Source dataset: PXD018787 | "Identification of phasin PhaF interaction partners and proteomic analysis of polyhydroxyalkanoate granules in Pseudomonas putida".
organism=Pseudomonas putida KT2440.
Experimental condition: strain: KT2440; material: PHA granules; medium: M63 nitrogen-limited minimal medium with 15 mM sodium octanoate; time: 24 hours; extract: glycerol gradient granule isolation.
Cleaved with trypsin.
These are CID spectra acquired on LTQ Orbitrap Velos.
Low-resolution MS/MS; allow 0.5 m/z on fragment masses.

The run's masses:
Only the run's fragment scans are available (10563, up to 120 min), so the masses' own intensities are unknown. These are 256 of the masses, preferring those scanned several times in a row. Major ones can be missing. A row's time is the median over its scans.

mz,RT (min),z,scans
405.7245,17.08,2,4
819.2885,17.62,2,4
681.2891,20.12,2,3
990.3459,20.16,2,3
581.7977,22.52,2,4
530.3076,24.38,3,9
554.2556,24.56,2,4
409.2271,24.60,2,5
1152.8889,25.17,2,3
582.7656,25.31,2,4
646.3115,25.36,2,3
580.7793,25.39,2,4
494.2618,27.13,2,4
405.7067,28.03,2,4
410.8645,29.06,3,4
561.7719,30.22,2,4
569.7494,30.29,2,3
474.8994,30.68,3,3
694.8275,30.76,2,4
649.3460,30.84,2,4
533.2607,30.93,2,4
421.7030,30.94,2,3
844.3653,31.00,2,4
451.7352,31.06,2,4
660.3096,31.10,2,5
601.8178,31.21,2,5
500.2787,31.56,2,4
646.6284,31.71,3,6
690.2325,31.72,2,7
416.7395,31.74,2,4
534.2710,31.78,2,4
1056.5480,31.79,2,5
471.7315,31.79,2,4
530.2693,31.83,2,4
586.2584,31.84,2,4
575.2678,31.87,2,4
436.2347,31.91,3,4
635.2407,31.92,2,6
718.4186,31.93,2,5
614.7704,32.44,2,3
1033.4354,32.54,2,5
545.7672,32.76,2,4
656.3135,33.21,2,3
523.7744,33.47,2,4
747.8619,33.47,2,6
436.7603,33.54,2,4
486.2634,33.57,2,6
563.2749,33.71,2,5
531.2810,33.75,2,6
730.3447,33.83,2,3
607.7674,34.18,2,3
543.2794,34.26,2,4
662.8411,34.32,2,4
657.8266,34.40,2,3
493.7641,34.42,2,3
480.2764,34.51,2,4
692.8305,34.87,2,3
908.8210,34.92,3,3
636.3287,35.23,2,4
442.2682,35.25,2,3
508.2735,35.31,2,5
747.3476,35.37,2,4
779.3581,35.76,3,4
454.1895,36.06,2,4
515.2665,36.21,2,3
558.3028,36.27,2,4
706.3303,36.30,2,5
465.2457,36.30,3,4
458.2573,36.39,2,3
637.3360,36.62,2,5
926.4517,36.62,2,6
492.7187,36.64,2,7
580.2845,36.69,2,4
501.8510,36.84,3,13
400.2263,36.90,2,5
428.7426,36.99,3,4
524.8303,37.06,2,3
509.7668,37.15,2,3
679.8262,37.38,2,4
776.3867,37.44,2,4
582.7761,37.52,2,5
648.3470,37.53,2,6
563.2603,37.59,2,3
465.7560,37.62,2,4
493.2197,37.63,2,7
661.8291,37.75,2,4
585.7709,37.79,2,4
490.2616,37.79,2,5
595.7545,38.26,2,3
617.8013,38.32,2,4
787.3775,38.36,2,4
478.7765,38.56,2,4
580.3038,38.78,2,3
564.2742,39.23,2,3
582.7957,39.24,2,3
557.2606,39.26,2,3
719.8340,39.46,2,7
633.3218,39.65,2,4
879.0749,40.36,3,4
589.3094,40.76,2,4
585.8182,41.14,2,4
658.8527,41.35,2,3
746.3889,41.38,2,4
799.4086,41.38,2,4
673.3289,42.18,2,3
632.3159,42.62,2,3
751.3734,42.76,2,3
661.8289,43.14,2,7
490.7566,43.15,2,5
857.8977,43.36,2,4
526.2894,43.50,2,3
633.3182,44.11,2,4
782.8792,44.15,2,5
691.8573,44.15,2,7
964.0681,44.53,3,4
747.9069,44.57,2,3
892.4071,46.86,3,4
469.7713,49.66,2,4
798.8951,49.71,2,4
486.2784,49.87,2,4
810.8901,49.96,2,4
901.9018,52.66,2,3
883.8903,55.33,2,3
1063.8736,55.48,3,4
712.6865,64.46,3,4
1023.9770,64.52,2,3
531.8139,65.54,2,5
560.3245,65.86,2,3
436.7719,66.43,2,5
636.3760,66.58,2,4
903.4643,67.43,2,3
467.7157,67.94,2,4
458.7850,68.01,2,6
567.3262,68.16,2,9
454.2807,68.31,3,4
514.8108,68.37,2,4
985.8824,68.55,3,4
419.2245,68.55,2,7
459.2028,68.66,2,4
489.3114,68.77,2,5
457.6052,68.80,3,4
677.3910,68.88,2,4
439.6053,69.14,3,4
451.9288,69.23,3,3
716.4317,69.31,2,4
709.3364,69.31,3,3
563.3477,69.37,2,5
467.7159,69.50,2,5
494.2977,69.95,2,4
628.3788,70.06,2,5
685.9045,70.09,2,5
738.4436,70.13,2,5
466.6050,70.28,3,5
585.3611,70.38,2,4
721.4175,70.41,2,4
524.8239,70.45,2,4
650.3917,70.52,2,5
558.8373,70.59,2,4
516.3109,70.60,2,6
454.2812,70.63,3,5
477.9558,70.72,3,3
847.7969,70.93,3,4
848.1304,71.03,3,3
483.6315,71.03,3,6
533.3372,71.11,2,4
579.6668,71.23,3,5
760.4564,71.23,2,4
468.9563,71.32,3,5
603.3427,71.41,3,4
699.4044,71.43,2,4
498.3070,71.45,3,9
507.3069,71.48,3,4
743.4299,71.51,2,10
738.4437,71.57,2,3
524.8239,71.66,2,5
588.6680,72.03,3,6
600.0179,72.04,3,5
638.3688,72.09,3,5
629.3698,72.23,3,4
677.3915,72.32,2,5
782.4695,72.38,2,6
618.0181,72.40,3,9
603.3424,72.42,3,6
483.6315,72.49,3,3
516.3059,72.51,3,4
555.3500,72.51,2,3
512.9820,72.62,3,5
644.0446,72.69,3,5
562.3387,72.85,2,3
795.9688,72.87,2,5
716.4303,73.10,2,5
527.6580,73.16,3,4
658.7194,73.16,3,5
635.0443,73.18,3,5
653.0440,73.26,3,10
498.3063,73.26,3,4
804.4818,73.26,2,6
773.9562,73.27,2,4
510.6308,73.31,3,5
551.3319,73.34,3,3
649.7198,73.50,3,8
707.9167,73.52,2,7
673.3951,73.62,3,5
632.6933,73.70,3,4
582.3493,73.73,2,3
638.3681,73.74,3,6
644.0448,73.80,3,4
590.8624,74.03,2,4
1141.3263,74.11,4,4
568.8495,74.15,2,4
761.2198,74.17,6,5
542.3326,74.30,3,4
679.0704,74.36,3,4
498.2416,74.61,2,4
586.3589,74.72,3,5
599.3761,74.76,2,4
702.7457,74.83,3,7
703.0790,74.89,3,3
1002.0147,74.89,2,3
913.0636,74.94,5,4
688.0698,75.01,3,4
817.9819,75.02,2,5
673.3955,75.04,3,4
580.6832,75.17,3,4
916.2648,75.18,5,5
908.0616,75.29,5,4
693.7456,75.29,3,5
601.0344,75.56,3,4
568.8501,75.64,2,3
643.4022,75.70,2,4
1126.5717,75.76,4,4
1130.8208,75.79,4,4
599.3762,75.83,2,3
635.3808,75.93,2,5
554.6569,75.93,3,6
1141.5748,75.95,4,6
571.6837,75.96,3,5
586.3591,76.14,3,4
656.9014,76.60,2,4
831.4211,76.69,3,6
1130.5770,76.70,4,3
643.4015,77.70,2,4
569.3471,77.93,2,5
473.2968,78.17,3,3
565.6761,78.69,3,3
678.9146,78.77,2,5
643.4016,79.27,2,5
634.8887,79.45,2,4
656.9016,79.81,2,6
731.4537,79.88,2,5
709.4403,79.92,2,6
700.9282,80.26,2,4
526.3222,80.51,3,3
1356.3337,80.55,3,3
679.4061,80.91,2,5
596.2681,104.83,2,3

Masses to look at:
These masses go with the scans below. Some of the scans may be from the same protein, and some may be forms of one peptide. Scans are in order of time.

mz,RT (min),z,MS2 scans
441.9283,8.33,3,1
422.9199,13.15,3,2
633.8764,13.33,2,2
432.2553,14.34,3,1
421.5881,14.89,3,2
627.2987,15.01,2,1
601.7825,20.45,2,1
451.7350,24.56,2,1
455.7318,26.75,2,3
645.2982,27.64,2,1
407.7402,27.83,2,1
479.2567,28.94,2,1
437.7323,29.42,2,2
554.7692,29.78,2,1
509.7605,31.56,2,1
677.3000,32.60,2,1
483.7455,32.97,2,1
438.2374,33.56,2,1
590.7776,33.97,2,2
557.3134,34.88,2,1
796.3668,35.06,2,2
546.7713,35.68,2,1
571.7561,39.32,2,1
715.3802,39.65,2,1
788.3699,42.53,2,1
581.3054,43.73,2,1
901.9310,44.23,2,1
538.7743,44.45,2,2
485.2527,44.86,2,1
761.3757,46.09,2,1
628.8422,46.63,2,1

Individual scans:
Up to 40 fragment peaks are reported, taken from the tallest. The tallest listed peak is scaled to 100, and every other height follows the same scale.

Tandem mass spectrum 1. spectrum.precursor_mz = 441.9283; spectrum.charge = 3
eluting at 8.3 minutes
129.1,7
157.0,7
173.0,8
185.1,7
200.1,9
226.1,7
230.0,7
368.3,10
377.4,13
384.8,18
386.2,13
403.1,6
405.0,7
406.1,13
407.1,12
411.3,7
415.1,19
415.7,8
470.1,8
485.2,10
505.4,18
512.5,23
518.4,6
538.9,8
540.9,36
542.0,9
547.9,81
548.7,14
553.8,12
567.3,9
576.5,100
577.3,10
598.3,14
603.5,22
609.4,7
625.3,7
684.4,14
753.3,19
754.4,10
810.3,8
Match: ATAAAK[+57.0215]PAAKPAAK
Chance of being right: 0.50
Alternative assignments: ATAAAKPAAK[+57.0215]PAAK (prob. 0.20)
Too few site-determining ions to place the modification firmly.
Source protein: Transcriptional regulator (Pput_0215, A5VWY0), if the peptide is right
Fragment ions (top candidate): 753.3 is y8; 377.4 is y8++; 505.4 is y10++; 540.9 is y11++; 576.5 is y12++; 384.8 is y12+++; 173.0 is b2; 810.3 is b9; 406.1 is b9++; 518.4 is b11++; 553.8 is b12++; 129.1 is y1-H2O; 200.1 is y2-H2O; 226.1 is b3-H2O; 386.2 is y4 or b5; 754.4 is y8 13C

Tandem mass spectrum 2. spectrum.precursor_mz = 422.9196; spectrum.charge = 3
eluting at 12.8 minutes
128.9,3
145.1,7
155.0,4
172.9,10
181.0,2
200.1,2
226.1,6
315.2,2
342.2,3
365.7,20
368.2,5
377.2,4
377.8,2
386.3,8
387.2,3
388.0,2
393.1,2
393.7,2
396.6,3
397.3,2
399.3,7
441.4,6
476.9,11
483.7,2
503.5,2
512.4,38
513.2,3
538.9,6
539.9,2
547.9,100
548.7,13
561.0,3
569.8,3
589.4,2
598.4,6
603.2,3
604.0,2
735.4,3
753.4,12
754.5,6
Match: ATAAAKPAAKPAAK
Chance of being right: 0.99
Source protein: Transcriptional regulator (Pput_0215, A5VWY0)
Fragment ions: 476.9 is y10++; 512.4 is y11++; 547.9 is y12++; 365.7 is y12+++; 598.4 is y13++; 172.9 is b2; 315.2 is b4; 561.0 is b13++; 200.1 is y2-H2O; 155.0 is b2-H2O; 226.1 is b3-H2O; 386.3 is y4 or b5; 753.4 is y8 or b9

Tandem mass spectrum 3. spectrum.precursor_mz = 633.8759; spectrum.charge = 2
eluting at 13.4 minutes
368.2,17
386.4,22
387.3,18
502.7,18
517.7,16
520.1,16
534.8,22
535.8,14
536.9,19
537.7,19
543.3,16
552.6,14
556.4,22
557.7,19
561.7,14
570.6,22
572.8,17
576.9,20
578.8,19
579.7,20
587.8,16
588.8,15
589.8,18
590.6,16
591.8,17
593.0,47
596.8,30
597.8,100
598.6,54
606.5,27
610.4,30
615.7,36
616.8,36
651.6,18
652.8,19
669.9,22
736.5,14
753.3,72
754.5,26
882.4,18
Match: ATAAAKPAAKPAAK
Chance of being right: 0.45
Alternative assignments: PAAKATAAAKPAAK (prob. 0.15)
More than one peptide fits the precursor and some of the fragments.
Source protein: Transcriptional regulator (Pput_0215, A5VWY0), if the peptide is right
Fragment ions (top candidate): 368.2 is b5-H2O or y4-H2O; 386.4 is y4 or b5; 736.5 is b9-NH3 or y8-NH3; 753.3 is y8 or b9

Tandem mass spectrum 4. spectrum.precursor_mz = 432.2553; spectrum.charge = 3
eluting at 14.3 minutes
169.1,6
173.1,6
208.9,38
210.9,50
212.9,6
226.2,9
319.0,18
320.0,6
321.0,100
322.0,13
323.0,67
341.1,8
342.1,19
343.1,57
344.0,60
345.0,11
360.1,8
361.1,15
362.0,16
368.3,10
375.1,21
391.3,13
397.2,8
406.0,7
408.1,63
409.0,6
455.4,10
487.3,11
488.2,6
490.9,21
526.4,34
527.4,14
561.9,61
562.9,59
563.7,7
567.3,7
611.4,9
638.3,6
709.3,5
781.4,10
Match: ATAAAKPAAKPAAR
Chance of being right: 0.99
Source protein: Transcriptional regulator (Pput_0215, A5VWY0)
Fragment ions: 343.1 is y7++; 781.4 is y8; 391.3 is y8++; 455.4 is y9++; 490.9 is y10++; 526.4 is y11++; 561.9 is y12++; 375.1 is y12+++; 173.1 is b2; 611.4 is b7; 342.1 is b8++; 397.2 is y4-NH3; 226.2 is b3-H2O

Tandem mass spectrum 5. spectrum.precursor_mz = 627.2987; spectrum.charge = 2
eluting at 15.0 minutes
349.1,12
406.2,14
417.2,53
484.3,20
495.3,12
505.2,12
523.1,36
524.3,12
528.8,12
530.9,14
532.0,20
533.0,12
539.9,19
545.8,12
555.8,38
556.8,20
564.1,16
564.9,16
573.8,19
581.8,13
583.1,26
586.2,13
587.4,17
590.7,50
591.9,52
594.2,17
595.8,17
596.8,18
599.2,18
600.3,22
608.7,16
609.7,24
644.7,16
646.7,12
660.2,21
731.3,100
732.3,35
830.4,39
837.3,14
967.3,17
Match: GTQHVAQDAGNR
Chance of being right: 0.99
Source protein: Cold-shock protein (PP_1209, Q88NJ8)
Fragment ions: 417.2 is y4; 660.2 is y6; 731.3 is y7; 830.4 is y8; 967.3 is y9; 484.3 is y9++; 523.1 is b5; 594.2 is b6; 837.3 is b8; 505.2 is b5-H2O; 495.3 is a5; 732.3 is y7 13C

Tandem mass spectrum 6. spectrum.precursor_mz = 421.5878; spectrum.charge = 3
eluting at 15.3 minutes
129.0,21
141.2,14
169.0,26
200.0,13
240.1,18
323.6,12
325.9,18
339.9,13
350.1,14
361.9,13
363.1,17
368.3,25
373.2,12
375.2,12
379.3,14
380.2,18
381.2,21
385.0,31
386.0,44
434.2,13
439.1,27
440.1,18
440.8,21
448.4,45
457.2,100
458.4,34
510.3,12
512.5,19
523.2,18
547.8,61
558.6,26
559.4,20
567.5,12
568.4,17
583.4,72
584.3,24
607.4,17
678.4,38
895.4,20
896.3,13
Match: PAAKPAAAKPAAAK
Chance of being right: 0.90
Fragment ions: 457.2 is y5; 895.4 is y10; 448.4 is y10++; 512.5 is y11++; 547.8 is y12++; 583.4 is y13++; 169.0 is b2; 240.1 is b3; 368.3 is b4; 607.4 is b7; 678.4 is b8; 339.9 is b8++; 523.2 is b12++; 558.6 is b13++; 129.0 is y1-H2O; 200.0 is y2-H2O; 141.2 is a2; 896.3 is y10 13C

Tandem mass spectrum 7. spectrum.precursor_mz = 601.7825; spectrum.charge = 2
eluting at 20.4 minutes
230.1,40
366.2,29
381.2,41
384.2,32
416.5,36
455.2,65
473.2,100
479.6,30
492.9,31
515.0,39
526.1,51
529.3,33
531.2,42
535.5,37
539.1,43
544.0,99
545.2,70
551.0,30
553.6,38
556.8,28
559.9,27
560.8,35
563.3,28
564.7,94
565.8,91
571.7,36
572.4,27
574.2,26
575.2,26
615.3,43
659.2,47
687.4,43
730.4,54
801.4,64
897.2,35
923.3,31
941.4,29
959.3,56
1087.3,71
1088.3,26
Match: ESGQAAAGGETKP
Chance of being right: 0.99
Source protein: Cytochrome c-type biogenesis protein CcmE (ccmE, Q88EX9)
Fragment ions: 531.2 is y5; 659.2 is y7; 730.4 is y8; 801.4 is y9; 473.2 is b5; 615.3 is b7; 959.3 is b11; 1087.3 is b12; 941.4 is b11-H2O; 1088.3 is b12 13C

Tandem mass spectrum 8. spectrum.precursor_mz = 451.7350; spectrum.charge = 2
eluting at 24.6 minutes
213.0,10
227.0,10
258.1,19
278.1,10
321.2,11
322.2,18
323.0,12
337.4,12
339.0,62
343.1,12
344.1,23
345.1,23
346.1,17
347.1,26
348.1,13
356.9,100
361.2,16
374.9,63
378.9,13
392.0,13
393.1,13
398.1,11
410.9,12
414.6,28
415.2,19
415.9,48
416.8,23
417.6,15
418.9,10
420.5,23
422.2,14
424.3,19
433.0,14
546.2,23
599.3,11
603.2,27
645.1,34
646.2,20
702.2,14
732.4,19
Match: VISGGEQGR
Chance of being right: 0.90
Source protein: Probable ATP-binding protein YbiT (ybiT, Q88IR3)
Fragment ions: 546.2 is y5; 603.2 is y6; 213.0 is b2; 356.9 is b4; 343.1 is y3-NH3

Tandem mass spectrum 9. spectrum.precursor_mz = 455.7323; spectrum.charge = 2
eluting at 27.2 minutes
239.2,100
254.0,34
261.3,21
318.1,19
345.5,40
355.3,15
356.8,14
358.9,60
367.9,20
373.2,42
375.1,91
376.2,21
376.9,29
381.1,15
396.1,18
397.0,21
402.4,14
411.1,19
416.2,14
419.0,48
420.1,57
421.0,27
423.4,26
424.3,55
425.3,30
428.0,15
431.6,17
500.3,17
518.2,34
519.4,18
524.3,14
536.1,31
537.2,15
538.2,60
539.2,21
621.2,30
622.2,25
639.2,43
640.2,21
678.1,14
Match: TTAVYGNGK
Chance of being right: 0.90
Source protein: Uncharacterized protein (PP_2691, Q88JF8)
Fragment ions: 318.1 is y3; 375.1 is y4; 538.2 is y5; 373.2 is b4; 536.1 is b5; 518.2 is b5-H2O; 376.2 is y4 13C; 537.2 is b5 13C; 539.2 is y5 13C

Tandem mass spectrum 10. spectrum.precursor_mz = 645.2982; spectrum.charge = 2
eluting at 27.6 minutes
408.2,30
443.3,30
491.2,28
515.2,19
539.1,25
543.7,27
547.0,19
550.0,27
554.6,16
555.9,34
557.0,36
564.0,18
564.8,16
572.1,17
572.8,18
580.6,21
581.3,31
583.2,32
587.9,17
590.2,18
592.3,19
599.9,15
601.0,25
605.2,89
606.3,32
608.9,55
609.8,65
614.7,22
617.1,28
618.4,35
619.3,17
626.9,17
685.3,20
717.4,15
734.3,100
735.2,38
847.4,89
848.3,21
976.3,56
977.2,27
Match: GAGQELENDTQK
Chance of being right: 0.99
Source protein: DUF3313 domain-containing protein (PP_3145, Q88I56)
Fragment ions: 491.2 is y4; 605.2 is y5; 734.3 is y6; 847.4 is y7; 976.3 is y8; 581.3 is y10++; 443.3 is b5; 685.3 is b7; 606.3 is y5 13C; 735.2 is y6 13C; 848.3 is y7 13C; 977.2 is y8 13C

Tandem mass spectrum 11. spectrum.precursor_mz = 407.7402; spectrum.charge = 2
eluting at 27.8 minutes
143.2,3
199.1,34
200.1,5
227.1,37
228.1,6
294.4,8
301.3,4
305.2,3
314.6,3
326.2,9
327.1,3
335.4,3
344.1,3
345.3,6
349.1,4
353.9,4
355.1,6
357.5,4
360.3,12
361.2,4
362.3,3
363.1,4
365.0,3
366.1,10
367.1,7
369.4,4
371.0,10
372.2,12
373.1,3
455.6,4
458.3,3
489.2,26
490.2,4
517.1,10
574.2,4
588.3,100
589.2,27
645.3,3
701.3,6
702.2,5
Match: ILVEGQR
Chance of being right: 0.90
Source protein: Cold-shock protein (PP_1209, Q88NJ8)
Fragment ions: 360.3 is y3; 489.2 is y4; 588.3 is y5; 701.3 is y6; 227.1 is b2; 326.2 is b3; 199.1 is a2; 490.2 is y4 13C; 589.2 is y5 13C

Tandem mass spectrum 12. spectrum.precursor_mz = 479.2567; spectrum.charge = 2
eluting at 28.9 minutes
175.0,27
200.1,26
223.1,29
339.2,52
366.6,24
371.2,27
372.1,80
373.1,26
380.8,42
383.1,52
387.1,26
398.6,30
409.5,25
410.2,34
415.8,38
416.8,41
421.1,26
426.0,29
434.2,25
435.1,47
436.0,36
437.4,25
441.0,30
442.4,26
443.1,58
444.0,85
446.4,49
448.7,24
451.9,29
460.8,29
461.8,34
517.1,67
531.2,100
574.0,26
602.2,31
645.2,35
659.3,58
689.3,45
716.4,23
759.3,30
Match: QGLGAGEVAR
Chance of being right: 0.90
Source protein: Phosphatidylglycerol lysyltransferase (PP_1202, Q88NK5)
Fragment ions: 175.0 is y1; 531.2 is y5; 602.2 is y6; 659.3 is y7

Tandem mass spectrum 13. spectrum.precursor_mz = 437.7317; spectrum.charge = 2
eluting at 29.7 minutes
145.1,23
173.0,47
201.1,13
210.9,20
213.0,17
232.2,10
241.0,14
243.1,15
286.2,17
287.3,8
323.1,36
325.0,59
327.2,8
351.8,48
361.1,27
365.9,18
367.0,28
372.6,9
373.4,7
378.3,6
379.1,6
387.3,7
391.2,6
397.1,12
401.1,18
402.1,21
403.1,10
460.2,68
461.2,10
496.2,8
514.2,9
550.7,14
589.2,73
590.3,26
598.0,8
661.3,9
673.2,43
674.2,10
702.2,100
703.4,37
Match: TALEVEGR
Chance of being right: 0.99
Source protein: Cytochrome c oxidase subunit, cbb3-type (ccoO-II, Q88F43)
Fragment ions: 232.2 is y2; 361.1 is y3; 460.2 is y4; 589.2 is y5; 702.2 is y6; 351.8 is y6++; 173.0 is b2; 514.2 is b5; 378.3 is y7-H2O++; 397.1 is b4-H2O; 496.2 is b5-H2O; 145.1 is a2; 286.2 is b3 or y5-H2O++; 461.2 is y4 13C; 590.3 is y5 13C; 703.4 is y6 13C

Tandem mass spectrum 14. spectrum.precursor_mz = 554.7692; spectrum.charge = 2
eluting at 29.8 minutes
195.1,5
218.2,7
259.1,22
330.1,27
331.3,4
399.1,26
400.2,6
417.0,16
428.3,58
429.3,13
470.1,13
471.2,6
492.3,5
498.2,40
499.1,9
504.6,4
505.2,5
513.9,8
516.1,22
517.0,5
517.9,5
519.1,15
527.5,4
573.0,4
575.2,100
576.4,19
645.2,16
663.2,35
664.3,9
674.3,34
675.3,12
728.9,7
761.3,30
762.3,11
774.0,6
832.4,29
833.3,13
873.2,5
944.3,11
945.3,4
Match: EM[+15.9949]ASVM[+15.9949]PLAK
Chance of being right: 0.99
Source protein: DUF3313 domain-containing protein (PP_3145, Q88I56)
Fragment ions: 218.2 is y2; 428.3 is y4; 575.2 is y5; 674.3 is y6; 761.3 is y7; 832.4 is y8; 259.1 is b2-H2O; 330.1 is b3-H2O; 516.1 is b5-H2O; 663.2 is b6-H2O; 873.2 is b8-H2O; 944.3 is b9-H2O; 417.0 is b4-H2O or y8++; 429.3 is y4 13C; 517.0 is b5-H2O 13C; 576.4 is y5 13C; 664.3 is b6-H2O 13C; 675.3 is y6 13C; 762.3 is y7 13C; 833.3 is y8 13C; 945.3 is b9-H2O 13C

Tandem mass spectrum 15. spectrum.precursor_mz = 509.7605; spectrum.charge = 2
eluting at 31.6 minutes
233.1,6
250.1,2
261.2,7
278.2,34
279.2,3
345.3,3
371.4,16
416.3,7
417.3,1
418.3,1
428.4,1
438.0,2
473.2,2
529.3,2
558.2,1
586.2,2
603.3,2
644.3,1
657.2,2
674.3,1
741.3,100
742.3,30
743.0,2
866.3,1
Match: YNPDIAPTK
Chance of being right: 0.99
Source protein: PydP transporter, NCS1 nucleoside transporter family (pydP, Q88FQ2)
Fragment ions: 345.3 is y3; 416.3 is y4; 741.3 is y7; 371.4 is y7++; 278.2 is b2; 261.2 is b2-NH3; 586.2 is b5-NH3; 417.3 is y4 13C; 742.3 is y7 13C

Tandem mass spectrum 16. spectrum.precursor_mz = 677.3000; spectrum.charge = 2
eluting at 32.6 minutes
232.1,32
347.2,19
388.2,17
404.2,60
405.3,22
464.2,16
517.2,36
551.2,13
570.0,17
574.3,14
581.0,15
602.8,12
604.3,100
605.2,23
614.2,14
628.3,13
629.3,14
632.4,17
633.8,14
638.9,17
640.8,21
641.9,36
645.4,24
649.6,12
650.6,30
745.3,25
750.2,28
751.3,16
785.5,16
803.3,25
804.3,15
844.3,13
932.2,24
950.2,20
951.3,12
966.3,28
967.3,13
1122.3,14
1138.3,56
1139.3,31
Match: SQGDYQASIGN[+0.9840]GR
Chance of being right: 0.98
Source protein: histidine kinase (PP_3761, Q88GG3)
Fragment ions: 232.1 is y2; 347.2 is y3; 404.2 is y4; 517.2 is y5; 604.3 is y6; 803.3 is y8; 966.3 is y9; 1138.3 is y11; 570.0 is y11++; 633.8 is y12++; 388.2 is b4; 551.2 is b5; 750.2 is b7; 950.2 is b9; 1122.3 is b11; 932.2 is b9-H2O; 405.3 is y4 13C; 605.2 is y6 13C; 751.3 is b7 13C; 804.3 is y8 13C; 951.3 is b9 13C; 967.3 is y9 13C; 1139.3 is y11 13C

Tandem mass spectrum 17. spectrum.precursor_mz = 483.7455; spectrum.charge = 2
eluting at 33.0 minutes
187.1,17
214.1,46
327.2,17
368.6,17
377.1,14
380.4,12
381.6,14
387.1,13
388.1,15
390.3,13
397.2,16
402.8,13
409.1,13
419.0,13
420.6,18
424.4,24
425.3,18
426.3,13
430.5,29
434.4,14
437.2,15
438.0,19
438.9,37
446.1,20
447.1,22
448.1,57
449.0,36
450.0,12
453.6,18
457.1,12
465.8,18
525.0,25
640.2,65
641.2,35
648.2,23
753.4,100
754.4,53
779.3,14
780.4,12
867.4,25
Match: VNIN[+0.9840]QYSK
Chance of being right: 0.95
Alternative assignments: VNINQ[+0.9840]YSK (prob. 0.05)
Too few site-determining ions to place the modification firmly.
Source protein: DUF3313 domain-containing protein (PP_3145, Q88I56)
Fragment ions (top candidate): 397.2 is y3; 640.2 is y5; 753.4 is y6; 867.4 is y7; 434.4 is y7++; 214.1 is b2; 327.2 is b3; 641.2 is y5 13C; 754.4 is y6 13C

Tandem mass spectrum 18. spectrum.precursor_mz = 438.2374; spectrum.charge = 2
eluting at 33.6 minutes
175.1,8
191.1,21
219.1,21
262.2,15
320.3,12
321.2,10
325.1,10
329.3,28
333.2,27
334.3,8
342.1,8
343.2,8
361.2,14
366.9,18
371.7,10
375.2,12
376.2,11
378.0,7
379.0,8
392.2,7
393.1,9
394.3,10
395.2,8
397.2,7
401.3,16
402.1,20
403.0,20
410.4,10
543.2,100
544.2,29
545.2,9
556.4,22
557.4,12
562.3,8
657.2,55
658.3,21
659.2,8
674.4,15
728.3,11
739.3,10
Match: FANPAISR
Chance of being right: 0.99
Source protein: Diguanylate cyclase (PP_4959, Q88D68)
Fragment ions: 175.1 is y1; 262.2 is y2; 375.2 is y3; 543.2 is y5; 657.2 is y6; 329.3 is y6++; 728.3 is y7; 219.1 is b2; 333.2 is b3; 191.1 is a2; 544.2 is y5 13C; 658.3 is y6 13C

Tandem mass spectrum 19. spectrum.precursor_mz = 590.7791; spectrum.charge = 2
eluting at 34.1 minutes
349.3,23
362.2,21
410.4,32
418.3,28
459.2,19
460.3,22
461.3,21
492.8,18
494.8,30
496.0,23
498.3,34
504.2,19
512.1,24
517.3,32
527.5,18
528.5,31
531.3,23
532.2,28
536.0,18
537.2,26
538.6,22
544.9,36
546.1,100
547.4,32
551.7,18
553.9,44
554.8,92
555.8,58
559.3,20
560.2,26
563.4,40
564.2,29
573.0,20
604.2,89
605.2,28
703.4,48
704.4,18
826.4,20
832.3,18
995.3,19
Match: QGYEVSVNER
Chance of being right: 0.99
Source protein: Choline/carnitine/betaine transporter BetTC (betT-III, Q88FX0)
Fragment ions: 418.3 is y3; 517.3 is y4; 604.2 is y5; 703.4 is y6; 832.3 is y7; 995.3 is y8; 498.3 is y8++; 349.3 is b3; 460.3 is b4-H2O; 559.3 is b5-H2O; 560.2 is b5-NH3; 605.2 is y5 13C; 704.4 is y6 13C

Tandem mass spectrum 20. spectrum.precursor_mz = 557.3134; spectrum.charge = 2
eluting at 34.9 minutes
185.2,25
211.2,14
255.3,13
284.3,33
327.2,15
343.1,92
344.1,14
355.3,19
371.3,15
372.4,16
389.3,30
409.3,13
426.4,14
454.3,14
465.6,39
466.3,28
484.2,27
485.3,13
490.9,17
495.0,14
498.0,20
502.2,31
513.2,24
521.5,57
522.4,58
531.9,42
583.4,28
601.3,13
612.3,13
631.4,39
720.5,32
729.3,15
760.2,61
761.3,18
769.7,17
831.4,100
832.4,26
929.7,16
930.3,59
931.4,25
Match: LAEAQVLNQK
Chance of being right: 0.99
Source protein: Lipoprotein (PP_4199, Q88F99)
Fragment ions: 389.3 is y3; 502.2 is y4; 601.3 is y5; 729.3 is y6; 929.7 is y8; 465.6 is y8++; 185.2 is b2; 513.2 is b5; 612.3 is b6; 371.3 is y3-H2O; 484.2 is y4-H2O

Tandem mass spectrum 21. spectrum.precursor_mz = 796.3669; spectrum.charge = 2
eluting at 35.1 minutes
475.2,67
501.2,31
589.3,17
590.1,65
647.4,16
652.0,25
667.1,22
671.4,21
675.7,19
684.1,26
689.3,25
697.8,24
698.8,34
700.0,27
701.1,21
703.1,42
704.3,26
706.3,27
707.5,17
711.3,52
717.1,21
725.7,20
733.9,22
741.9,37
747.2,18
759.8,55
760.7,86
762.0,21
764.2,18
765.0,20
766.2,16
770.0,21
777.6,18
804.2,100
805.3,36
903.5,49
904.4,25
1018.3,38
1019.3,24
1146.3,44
Match: VAAGM[+15.9949]QDVTLDGQDR
Chance of being right: 0.99
Source protein: Methyl-accepting chemotaxis protein McpA (mcpA, Q88KP1)
Fragment ions: 475.2 is y4; 590.1 is y5; 703.1 is y6; 804.2 is y7; 903.5 is y8; 1018.3 is y9; 1146.3 is y10; 647.4 is y11++; 675.7 is y12++; 711.3 is y13++; 689.3 is b7; 805.3 is y7 13C; 904.4 is y8 13C; 1019.3 is y9 13C

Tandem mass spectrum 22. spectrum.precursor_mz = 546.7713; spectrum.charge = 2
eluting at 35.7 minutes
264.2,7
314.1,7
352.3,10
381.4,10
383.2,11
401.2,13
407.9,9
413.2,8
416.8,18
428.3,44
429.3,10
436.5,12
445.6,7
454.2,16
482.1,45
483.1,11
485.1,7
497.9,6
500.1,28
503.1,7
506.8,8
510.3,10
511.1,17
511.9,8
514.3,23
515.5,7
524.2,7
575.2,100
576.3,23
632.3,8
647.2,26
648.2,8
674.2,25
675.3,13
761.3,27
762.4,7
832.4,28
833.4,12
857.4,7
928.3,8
Against scan 14, the neutral mass is about 16.00 Da lighter. Shared peaks include scan 14's y4, y5, y6, y7 and y8.
Match: EMASVM[+15.9949]PLAK
Chance of being right: 0.99
Source protein: DUF3313 domain-containing protein (PP_3145, Q88I56)
Fragment ions: 428.3 is y4; 575.2 is y5; 674.2 is y6; 761.3 is y7; 381.4 is y7++; 832.4 is y8; 416.8 is y8++; 482.1 is y9++; 401.2 is b4-H2O; 500.1 is b5-H2O; 647.2 is b6-H2O; 857.4 is b8-H2O; 928.3 is b9-H2O; 429.3 is y4 13C; 576.3 is y5 13C; 648.2 is b6-H2O 13C; 675.3 is y6 13C; 762.4 is y7 13C; 833.4 is y8 13C

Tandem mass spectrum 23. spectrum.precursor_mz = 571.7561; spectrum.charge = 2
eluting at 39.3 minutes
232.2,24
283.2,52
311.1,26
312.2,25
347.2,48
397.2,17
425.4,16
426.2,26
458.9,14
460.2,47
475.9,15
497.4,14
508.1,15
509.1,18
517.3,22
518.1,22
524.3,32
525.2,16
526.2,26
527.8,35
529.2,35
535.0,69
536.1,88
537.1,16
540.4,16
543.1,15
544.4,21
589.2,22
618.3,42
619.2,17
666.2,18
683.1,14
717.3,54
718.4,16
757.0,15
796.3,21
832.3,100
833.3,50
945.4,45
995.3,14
Match: FYDQELN[+0.9840]GR
Chance of being right: 0.98
Source protein: Diguanylate cyclase (PP_4959, Q88D68)
Fragment ions: 232.2 is y2; 347.2 is y3; 460.2 is y4; 589.2 is y5; 717.3 is y6; 832.3 is y7; 995.3 is y8; 311.1 is b2; 426.2 is b3; 796.3 is b6; 666.2 is b5-NH3; 283.2 is a2; 526.2 is a4; 718.4 is y6 13C; 833.3 is y7 13C

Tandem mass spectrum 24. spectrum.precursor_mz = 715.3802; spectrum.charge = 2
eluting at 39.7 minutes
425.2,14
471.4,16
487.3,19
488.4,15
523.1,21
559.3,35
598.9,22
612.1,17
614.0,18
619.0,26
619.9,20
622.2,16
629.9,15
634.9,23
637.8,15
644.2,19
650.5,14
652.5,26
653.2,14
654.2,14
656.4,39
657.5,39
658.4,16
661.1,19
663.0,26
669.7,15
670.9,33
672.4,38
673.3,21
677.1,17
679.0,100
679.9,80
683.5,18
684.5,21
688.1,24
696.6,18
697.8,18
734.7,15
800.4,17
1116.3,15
Match: DAQDSLKLAQGVGK
Chance of being right: 0.99
Source protein: Transcriptional regulator (Pput_0215, A5VWY0)
Fragment ions: 559.3 is y6; 672.4 is y7; 800.4 is y8; 612.1 is b6-H2O; 673.3 is y7 13C

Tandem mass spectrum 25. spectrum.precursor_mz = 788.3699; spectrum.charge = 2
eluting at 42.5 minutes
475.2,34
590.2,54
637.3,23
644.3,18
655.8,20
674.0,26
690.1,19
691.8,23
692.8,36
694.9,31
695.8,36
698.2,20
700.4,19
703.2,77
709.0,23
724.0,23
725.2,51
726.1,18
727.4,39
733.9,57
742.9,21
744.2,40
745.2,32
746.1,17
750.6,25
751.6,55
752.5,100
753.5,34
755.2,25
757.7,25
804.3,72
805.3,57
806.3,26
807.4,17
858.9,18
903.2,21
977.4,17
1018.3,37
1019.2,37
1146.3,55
Relative to scan 21, this peptide measures about 15.99 Da lighter. The peaks in common include that scan's y4, y5, y6, y7, y9 and y10.
Match: VAAGMQDVTLDGQDR
Chance of being right: 0.99
Source protein: Methyl-accepting chemotaxis protein McpA (mcpA, Q88KP1)
Fragment ions: 475.2 is y4; 590.2 is y5; 703.2 is y6; 804.3 is y7; 1018.3 is y9; 1146.3 is y10; 755.2 is b8-NH3

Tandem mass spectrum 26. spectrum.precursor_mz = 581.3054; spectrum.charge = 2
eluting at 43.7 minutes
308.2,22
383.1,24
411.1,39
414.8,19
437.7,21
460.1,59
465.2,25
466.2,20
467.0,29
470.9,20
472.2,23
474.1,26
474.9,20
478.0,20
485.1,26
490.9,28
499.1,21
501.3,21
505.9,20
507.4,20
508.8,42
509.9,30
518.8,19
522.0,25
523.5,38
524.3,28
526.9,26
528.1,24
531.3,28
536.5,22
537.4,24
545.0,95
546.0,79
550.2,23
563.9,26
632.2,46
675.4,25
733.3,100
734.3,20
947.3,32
Match: DVTLTTADGIR
Chance of being right: 0.99
Source protein: Lipoprotein (PP_1500, Q88MR9)
Fragment ions: 460.1 is y4; 531.3 is y5; 632.2 is y6; 733.3 is y7; 947.3 is y9; 474.1 is y9++; 411.1 is b4-H2O; 734.3 is y7 13C

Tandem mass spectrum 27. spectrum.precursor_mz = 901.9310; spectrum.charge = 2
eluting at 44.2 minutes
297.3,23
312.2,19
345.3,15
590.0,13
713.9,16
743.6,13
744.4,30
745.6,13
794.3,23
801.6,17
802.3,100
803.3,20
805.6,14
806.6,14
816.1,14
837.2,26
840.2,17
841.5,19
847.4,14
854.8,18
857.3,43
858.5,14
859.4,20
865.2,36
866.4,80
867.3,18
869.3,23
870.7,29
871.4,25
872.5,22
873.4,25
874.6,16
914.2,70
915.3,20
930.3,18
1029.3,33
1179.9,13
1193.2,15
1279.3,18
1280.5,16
Match: QAPQVSYDGPGTAADGLR
Chance of being right: 0.90
Source protein: DUF1329 domain-containing protein (PP_0766, Q88PT2)
Fragment ions: 345.3 is y3; 857.3 is y9; 914.2 is y10; 1029.3 is y11; 1279.3 is y13; 802.3 is y16++; 840.2 is y9-NH3; 858.5 is y9 13C; 915.3 is y10 13C

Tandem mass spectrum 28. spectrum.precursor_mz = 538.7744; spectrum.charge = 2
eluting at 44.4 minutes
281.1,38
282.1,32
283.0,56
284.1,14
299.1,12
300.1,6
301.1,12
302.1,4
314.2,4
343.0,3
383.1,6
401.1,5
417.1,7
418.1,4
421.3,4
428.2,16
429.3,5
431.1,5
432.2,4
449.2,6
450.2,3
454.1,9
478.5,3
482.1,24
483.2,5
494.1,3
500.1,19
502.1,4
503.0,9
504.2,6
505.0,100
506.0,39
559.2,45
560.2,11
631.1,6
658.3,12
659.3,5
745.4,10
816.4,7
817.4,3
Against scan 22, this peptide measures about 15.99 Da lighter. Recurring here: scan 22's y4. Shifted by that mass: that scan's y5 to 559.2, y6 to 658.3, y7 to 745.4, y8 to 816.4.
Match: EMASVMPLAK
Chance of being right: 0.99
Source protein: DUF3313 domain-containing protein (PP_3145, Q88I56)
Fragment ions: 428.2 is y4; 559.2 is y5; 658.3 is y6; 745.4 is y7; 816.4 is y8; 401.1 is b4-H2O; 500.1 is b5-H2O; 429.3 is y4 13C; 560.2 is y5 13C; 659.3 is y6 13C; 817.4 is y8 13C

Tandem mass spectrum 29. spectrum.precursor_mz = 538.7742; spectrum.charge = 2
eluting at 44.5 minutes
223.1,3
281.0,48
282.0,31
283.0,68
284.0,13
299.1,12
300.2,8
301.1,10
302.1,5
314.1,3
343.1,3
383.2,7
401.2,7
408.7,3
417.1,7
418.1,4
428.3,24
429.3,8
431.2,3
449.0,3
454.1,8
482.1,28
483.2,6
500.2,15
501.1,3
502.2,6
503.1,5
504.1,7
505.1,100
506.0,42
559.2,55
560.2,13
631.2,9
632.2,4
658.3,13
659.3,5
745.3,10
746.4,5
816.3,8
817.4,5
The same precursor as scan 28 and at about the same time. Recurring here: scan 28's y4, y5, y6, y7 and y8.
Match: EMASVMPLAK
Chance of being right: 0.99
Source protein: DUF3313 domain-containing protein (PP_3145, Q88I56)
Fragment ions: 428.3 is y4; 559.2 is y5; 658.3 is y6; 745.3 is y7; 816.3 is y8; 408.7 is y8++; 314.1 is b3-H2O; 401.2 is b4-H2O; 500.2 is b5-H2O; 631.2 is b6-H2O; 429.3 is y4 13C; 501.1 is b5-H2O 13C; 560.2 is y5 13C; 632.2 is b6-H2O 13C; 659.3 is y6 13C; 746.4 is y7 13C; 817.4 is y8 13C

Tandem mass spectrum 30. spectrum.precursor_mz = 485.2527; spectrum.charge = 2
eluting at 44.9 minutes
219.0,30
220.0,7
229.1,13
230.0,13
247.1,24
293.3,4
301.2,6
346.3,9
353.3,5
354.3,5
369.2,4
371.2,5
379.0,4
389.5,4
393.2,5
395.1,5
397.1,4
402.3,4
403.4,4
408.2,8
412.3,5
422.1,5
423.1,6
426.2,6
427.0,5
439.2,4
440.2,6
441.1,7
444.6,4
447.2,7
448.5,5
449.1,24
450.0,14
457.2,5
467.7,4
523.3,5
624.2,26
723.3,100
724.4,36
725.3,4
Match: FVVTDFNK
Chance of being right: 0.98
Source protein: Cytochrome c-type biogenesis protein CcmE (ccmE, Q88EX9)
Fragment ions: 408.2 is y3; 523.3 is y4; 624.2 is y5; 723.3 is y6; 247.1 is b2; 346.3 is b3; 447.2 is b4; 229.1 is b2-H2O; 230.0 is b2-NH3; 219.0 is a2; 724.4 is y6 13C

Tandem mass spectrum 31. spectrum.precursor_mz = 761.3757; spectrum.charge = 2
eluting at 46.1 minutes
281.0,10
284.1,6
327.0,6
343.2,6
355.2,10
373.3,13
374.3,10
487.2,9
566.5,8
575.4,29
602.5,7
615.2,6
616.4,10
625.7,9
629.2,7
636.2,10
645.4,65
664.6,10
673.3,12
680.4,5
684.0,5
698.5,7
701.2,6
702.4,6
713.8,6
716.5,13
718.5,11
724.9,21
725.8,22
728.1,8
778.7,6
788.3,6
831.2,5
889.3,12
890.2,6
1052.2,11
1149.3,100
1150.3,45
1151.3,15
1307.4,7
Match: TLGTPYTDADIAGAR
Chance of being right: 0.99
Source protein: Cytochrome c oxidase subunit, cbb3-type (ccoO-II, Q88F43)
Fragment ions: 487.2 is y5; 673.3 is y7; 788.3 is y8; 889.3 is y9; 1052.2 is y10; 1149.3 is y11; 575.4 is y11++; 625.7 is y12++; 1307.4 is y13; 373.3 is b4; 645.4 is y13-H2O++; 355.2 is b4-H2O; 615.2 is b6-H2O; 716.5 is b7-H2O; 831.2 is b8-H2O; 890.2 is y9 13C; 1150.3 is y11 13C

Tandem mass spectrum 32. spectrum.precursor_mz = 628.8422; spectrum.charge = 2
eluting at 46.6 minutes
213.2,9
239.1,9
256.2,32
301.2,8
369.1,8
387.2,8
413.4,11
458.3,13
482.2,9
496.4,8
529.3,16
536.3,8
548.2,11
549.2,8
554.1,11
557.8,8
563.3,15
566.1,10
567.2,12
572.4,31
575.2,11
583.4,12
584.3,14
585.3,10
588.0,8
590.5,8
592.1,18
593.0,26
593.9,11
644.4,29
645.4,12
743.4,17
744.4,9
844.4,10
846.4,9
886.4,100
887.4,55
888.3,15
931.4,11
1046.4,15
Match: LPDSTVDAALVR
Chance of being right: 0.99
Source protein: Diguanylate cyclase (PP_4959, Q88D68)
Fragment ions: 387.2 is y3; 458.3 is y4; 529.3 is y5; 644.4 is y6; 743.4 is y7; 844.4 is y8; 931.4 is y9; 1046.4 is y10; 572.4 is y11++; 413.4 is b4; 256.2 is y2-H2O; 496.4 is b5-H2O; 645.4 is y6 13C; 744.4 is y7 13C

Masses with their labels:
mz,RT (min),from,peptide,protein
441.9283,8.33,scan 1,ATAAAK[+57.0215]PAAKPAAK (only a guess),"Transcriptional regulator (A5VWY0), if the peptide is right"
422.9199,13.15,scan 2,ATAAAKPAAKPAAK,Transcriptional regulator (A5VWY0)
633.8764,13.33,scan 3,ATAAAKPAAKPAAK (only a guess),"Transcriptional regulator (A5VWY0), if the peptide is right"
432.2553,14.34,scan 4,ATAAAKPAAKPAAR,Transcriptional regulator (A5VWY0)
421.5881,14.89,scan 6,PAAKPAAAKPAAAK,-
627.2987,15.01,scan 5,GTQHVAQDAGNR,Cold-shock protein (Q88NJ8)
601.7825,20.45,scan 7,ESGQAAAGGETKP,ccmE
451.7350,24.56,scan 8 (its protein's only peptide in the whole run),VISGGEQGR,ybiT (rests on one peptide)
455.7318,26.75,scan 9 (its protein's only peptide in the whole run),TTAVYGNGK,Uncharacterized protein (Q88JF8) (rests on one peptide)
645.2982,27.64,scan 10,GAGQELENDTQK,DUF3313 domain-containing protein (Q88I56)
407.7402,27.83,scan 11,ILVEGQR,Cold-shock protein (Q88NJ8)
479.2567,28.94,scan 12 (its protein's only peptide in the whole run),QGLGAGEVAR,Phosphatidylglycerol lysyltransferase (Q88NK5) (rests on one peptide)
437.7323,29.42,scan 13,TALEVEGR,ccoO-II
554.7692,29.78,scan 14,EM[+15.9949]ASVM[+15.9949]PLAK,DUF3313 domain-containing protein (Q88I56)
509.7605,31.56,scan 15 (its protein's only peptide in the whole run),YNPDIAPTK,pydP (rests on one peptide)
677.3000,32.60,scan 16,SQGDYQASIGN[+0.9840]GR,histidine kinase (Q88GG3)
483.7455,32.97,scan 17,VNIN[+0.9840]QYSK (site uncertain),DUF3313 domain-containing protein (Q88I56)
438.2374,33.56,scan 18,FANPAISR,Diguanylate cyclase (Q88D68)
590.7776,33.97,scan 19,QGYEVSVNER,betT-III
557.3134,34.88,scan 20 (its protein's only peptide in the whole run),LAEAQVLNQK,Lipoprotein (Q88F99) (rests on one peptide)
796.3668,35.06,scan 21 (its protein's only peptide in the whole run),VAAGM[+15.9949]QDVTLDGQDR,mcpA (rests on one peptide)
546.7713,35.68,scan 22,EMASVM[+15.9949]PLAK,DUF3313 domain-containing protein (Q88I56)
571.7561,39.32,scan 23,FYDQELN[+0.9840]GR,Diguanylate cyclase (Q88D68)
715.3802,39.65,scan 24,DAQDSLKLAQGVGK,Transcriptional regulator (A5VWY0)
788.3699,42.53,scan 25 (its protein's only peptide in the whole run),VAAGMQDVTLDGQDR,mcpA (rests on one peptide)
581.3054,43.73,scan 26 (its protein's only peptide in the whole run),DVTLTTADGIR,Lipoprotein (Q88MR9) (rests on one peptide)
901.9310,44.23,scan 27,QAPQVSYDGPGTAADGLR,DUF1329 domain-containing protein (Q88PT2)
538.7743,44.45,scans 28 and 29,EMASVMPLAK,DUF3313 domain-containing protein (Q88I56)
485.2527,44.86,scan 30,FVVTDFNK,ccmE
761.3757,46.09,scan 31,TLGTPYTDADIAGAR,ccoO-II
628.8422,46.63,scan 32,LPDSTVDAALVR,Diguanylate cyclase (Q88D68)

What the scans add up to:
- Scans 2, 4 and 24: 3 peptides of Transcriptional regulator (Pput_0215, A5VWY0). These scans cover residues 108-121 and 141-168 of its 340 residues. Scans 1 and 3 may belong here too.
- Scans 5 and 11: 2 peptides of Cold-shock protein (PP_1209, Q88NJ8). These scans cover residues 118-129 and 168-174 of its 197 residues.
- Scans 7 and 30: 2 peptides of Cytochrome c-type biogenesis protein CcmE (ccmE, Q88EX9). These scans cover residues 76-83 and 139-151 of its 151 residues.
- Scans 10, 14, 17, 22, 28 and 29: 3 peptides of DUF3313 domain-containing protein (PP_3145, Q88I56). These scans cover residues 107-114, 151-160 and 233-244 of its 273 residues.
- Scans 13 and 31: 2 peptides of Cytochrome c oxidase subunit, cbb3-type (ccoO-II, Q88F43). These scans cover residues 49-56 and 161-175 of its 202 residues.
- Scans 18, 23 and 32: 3 peptides of Diguanylate cyclase (PP_4959, Q88D68). These scans cover residues 178-185, 438-446 and 636-647 of its 708 residues.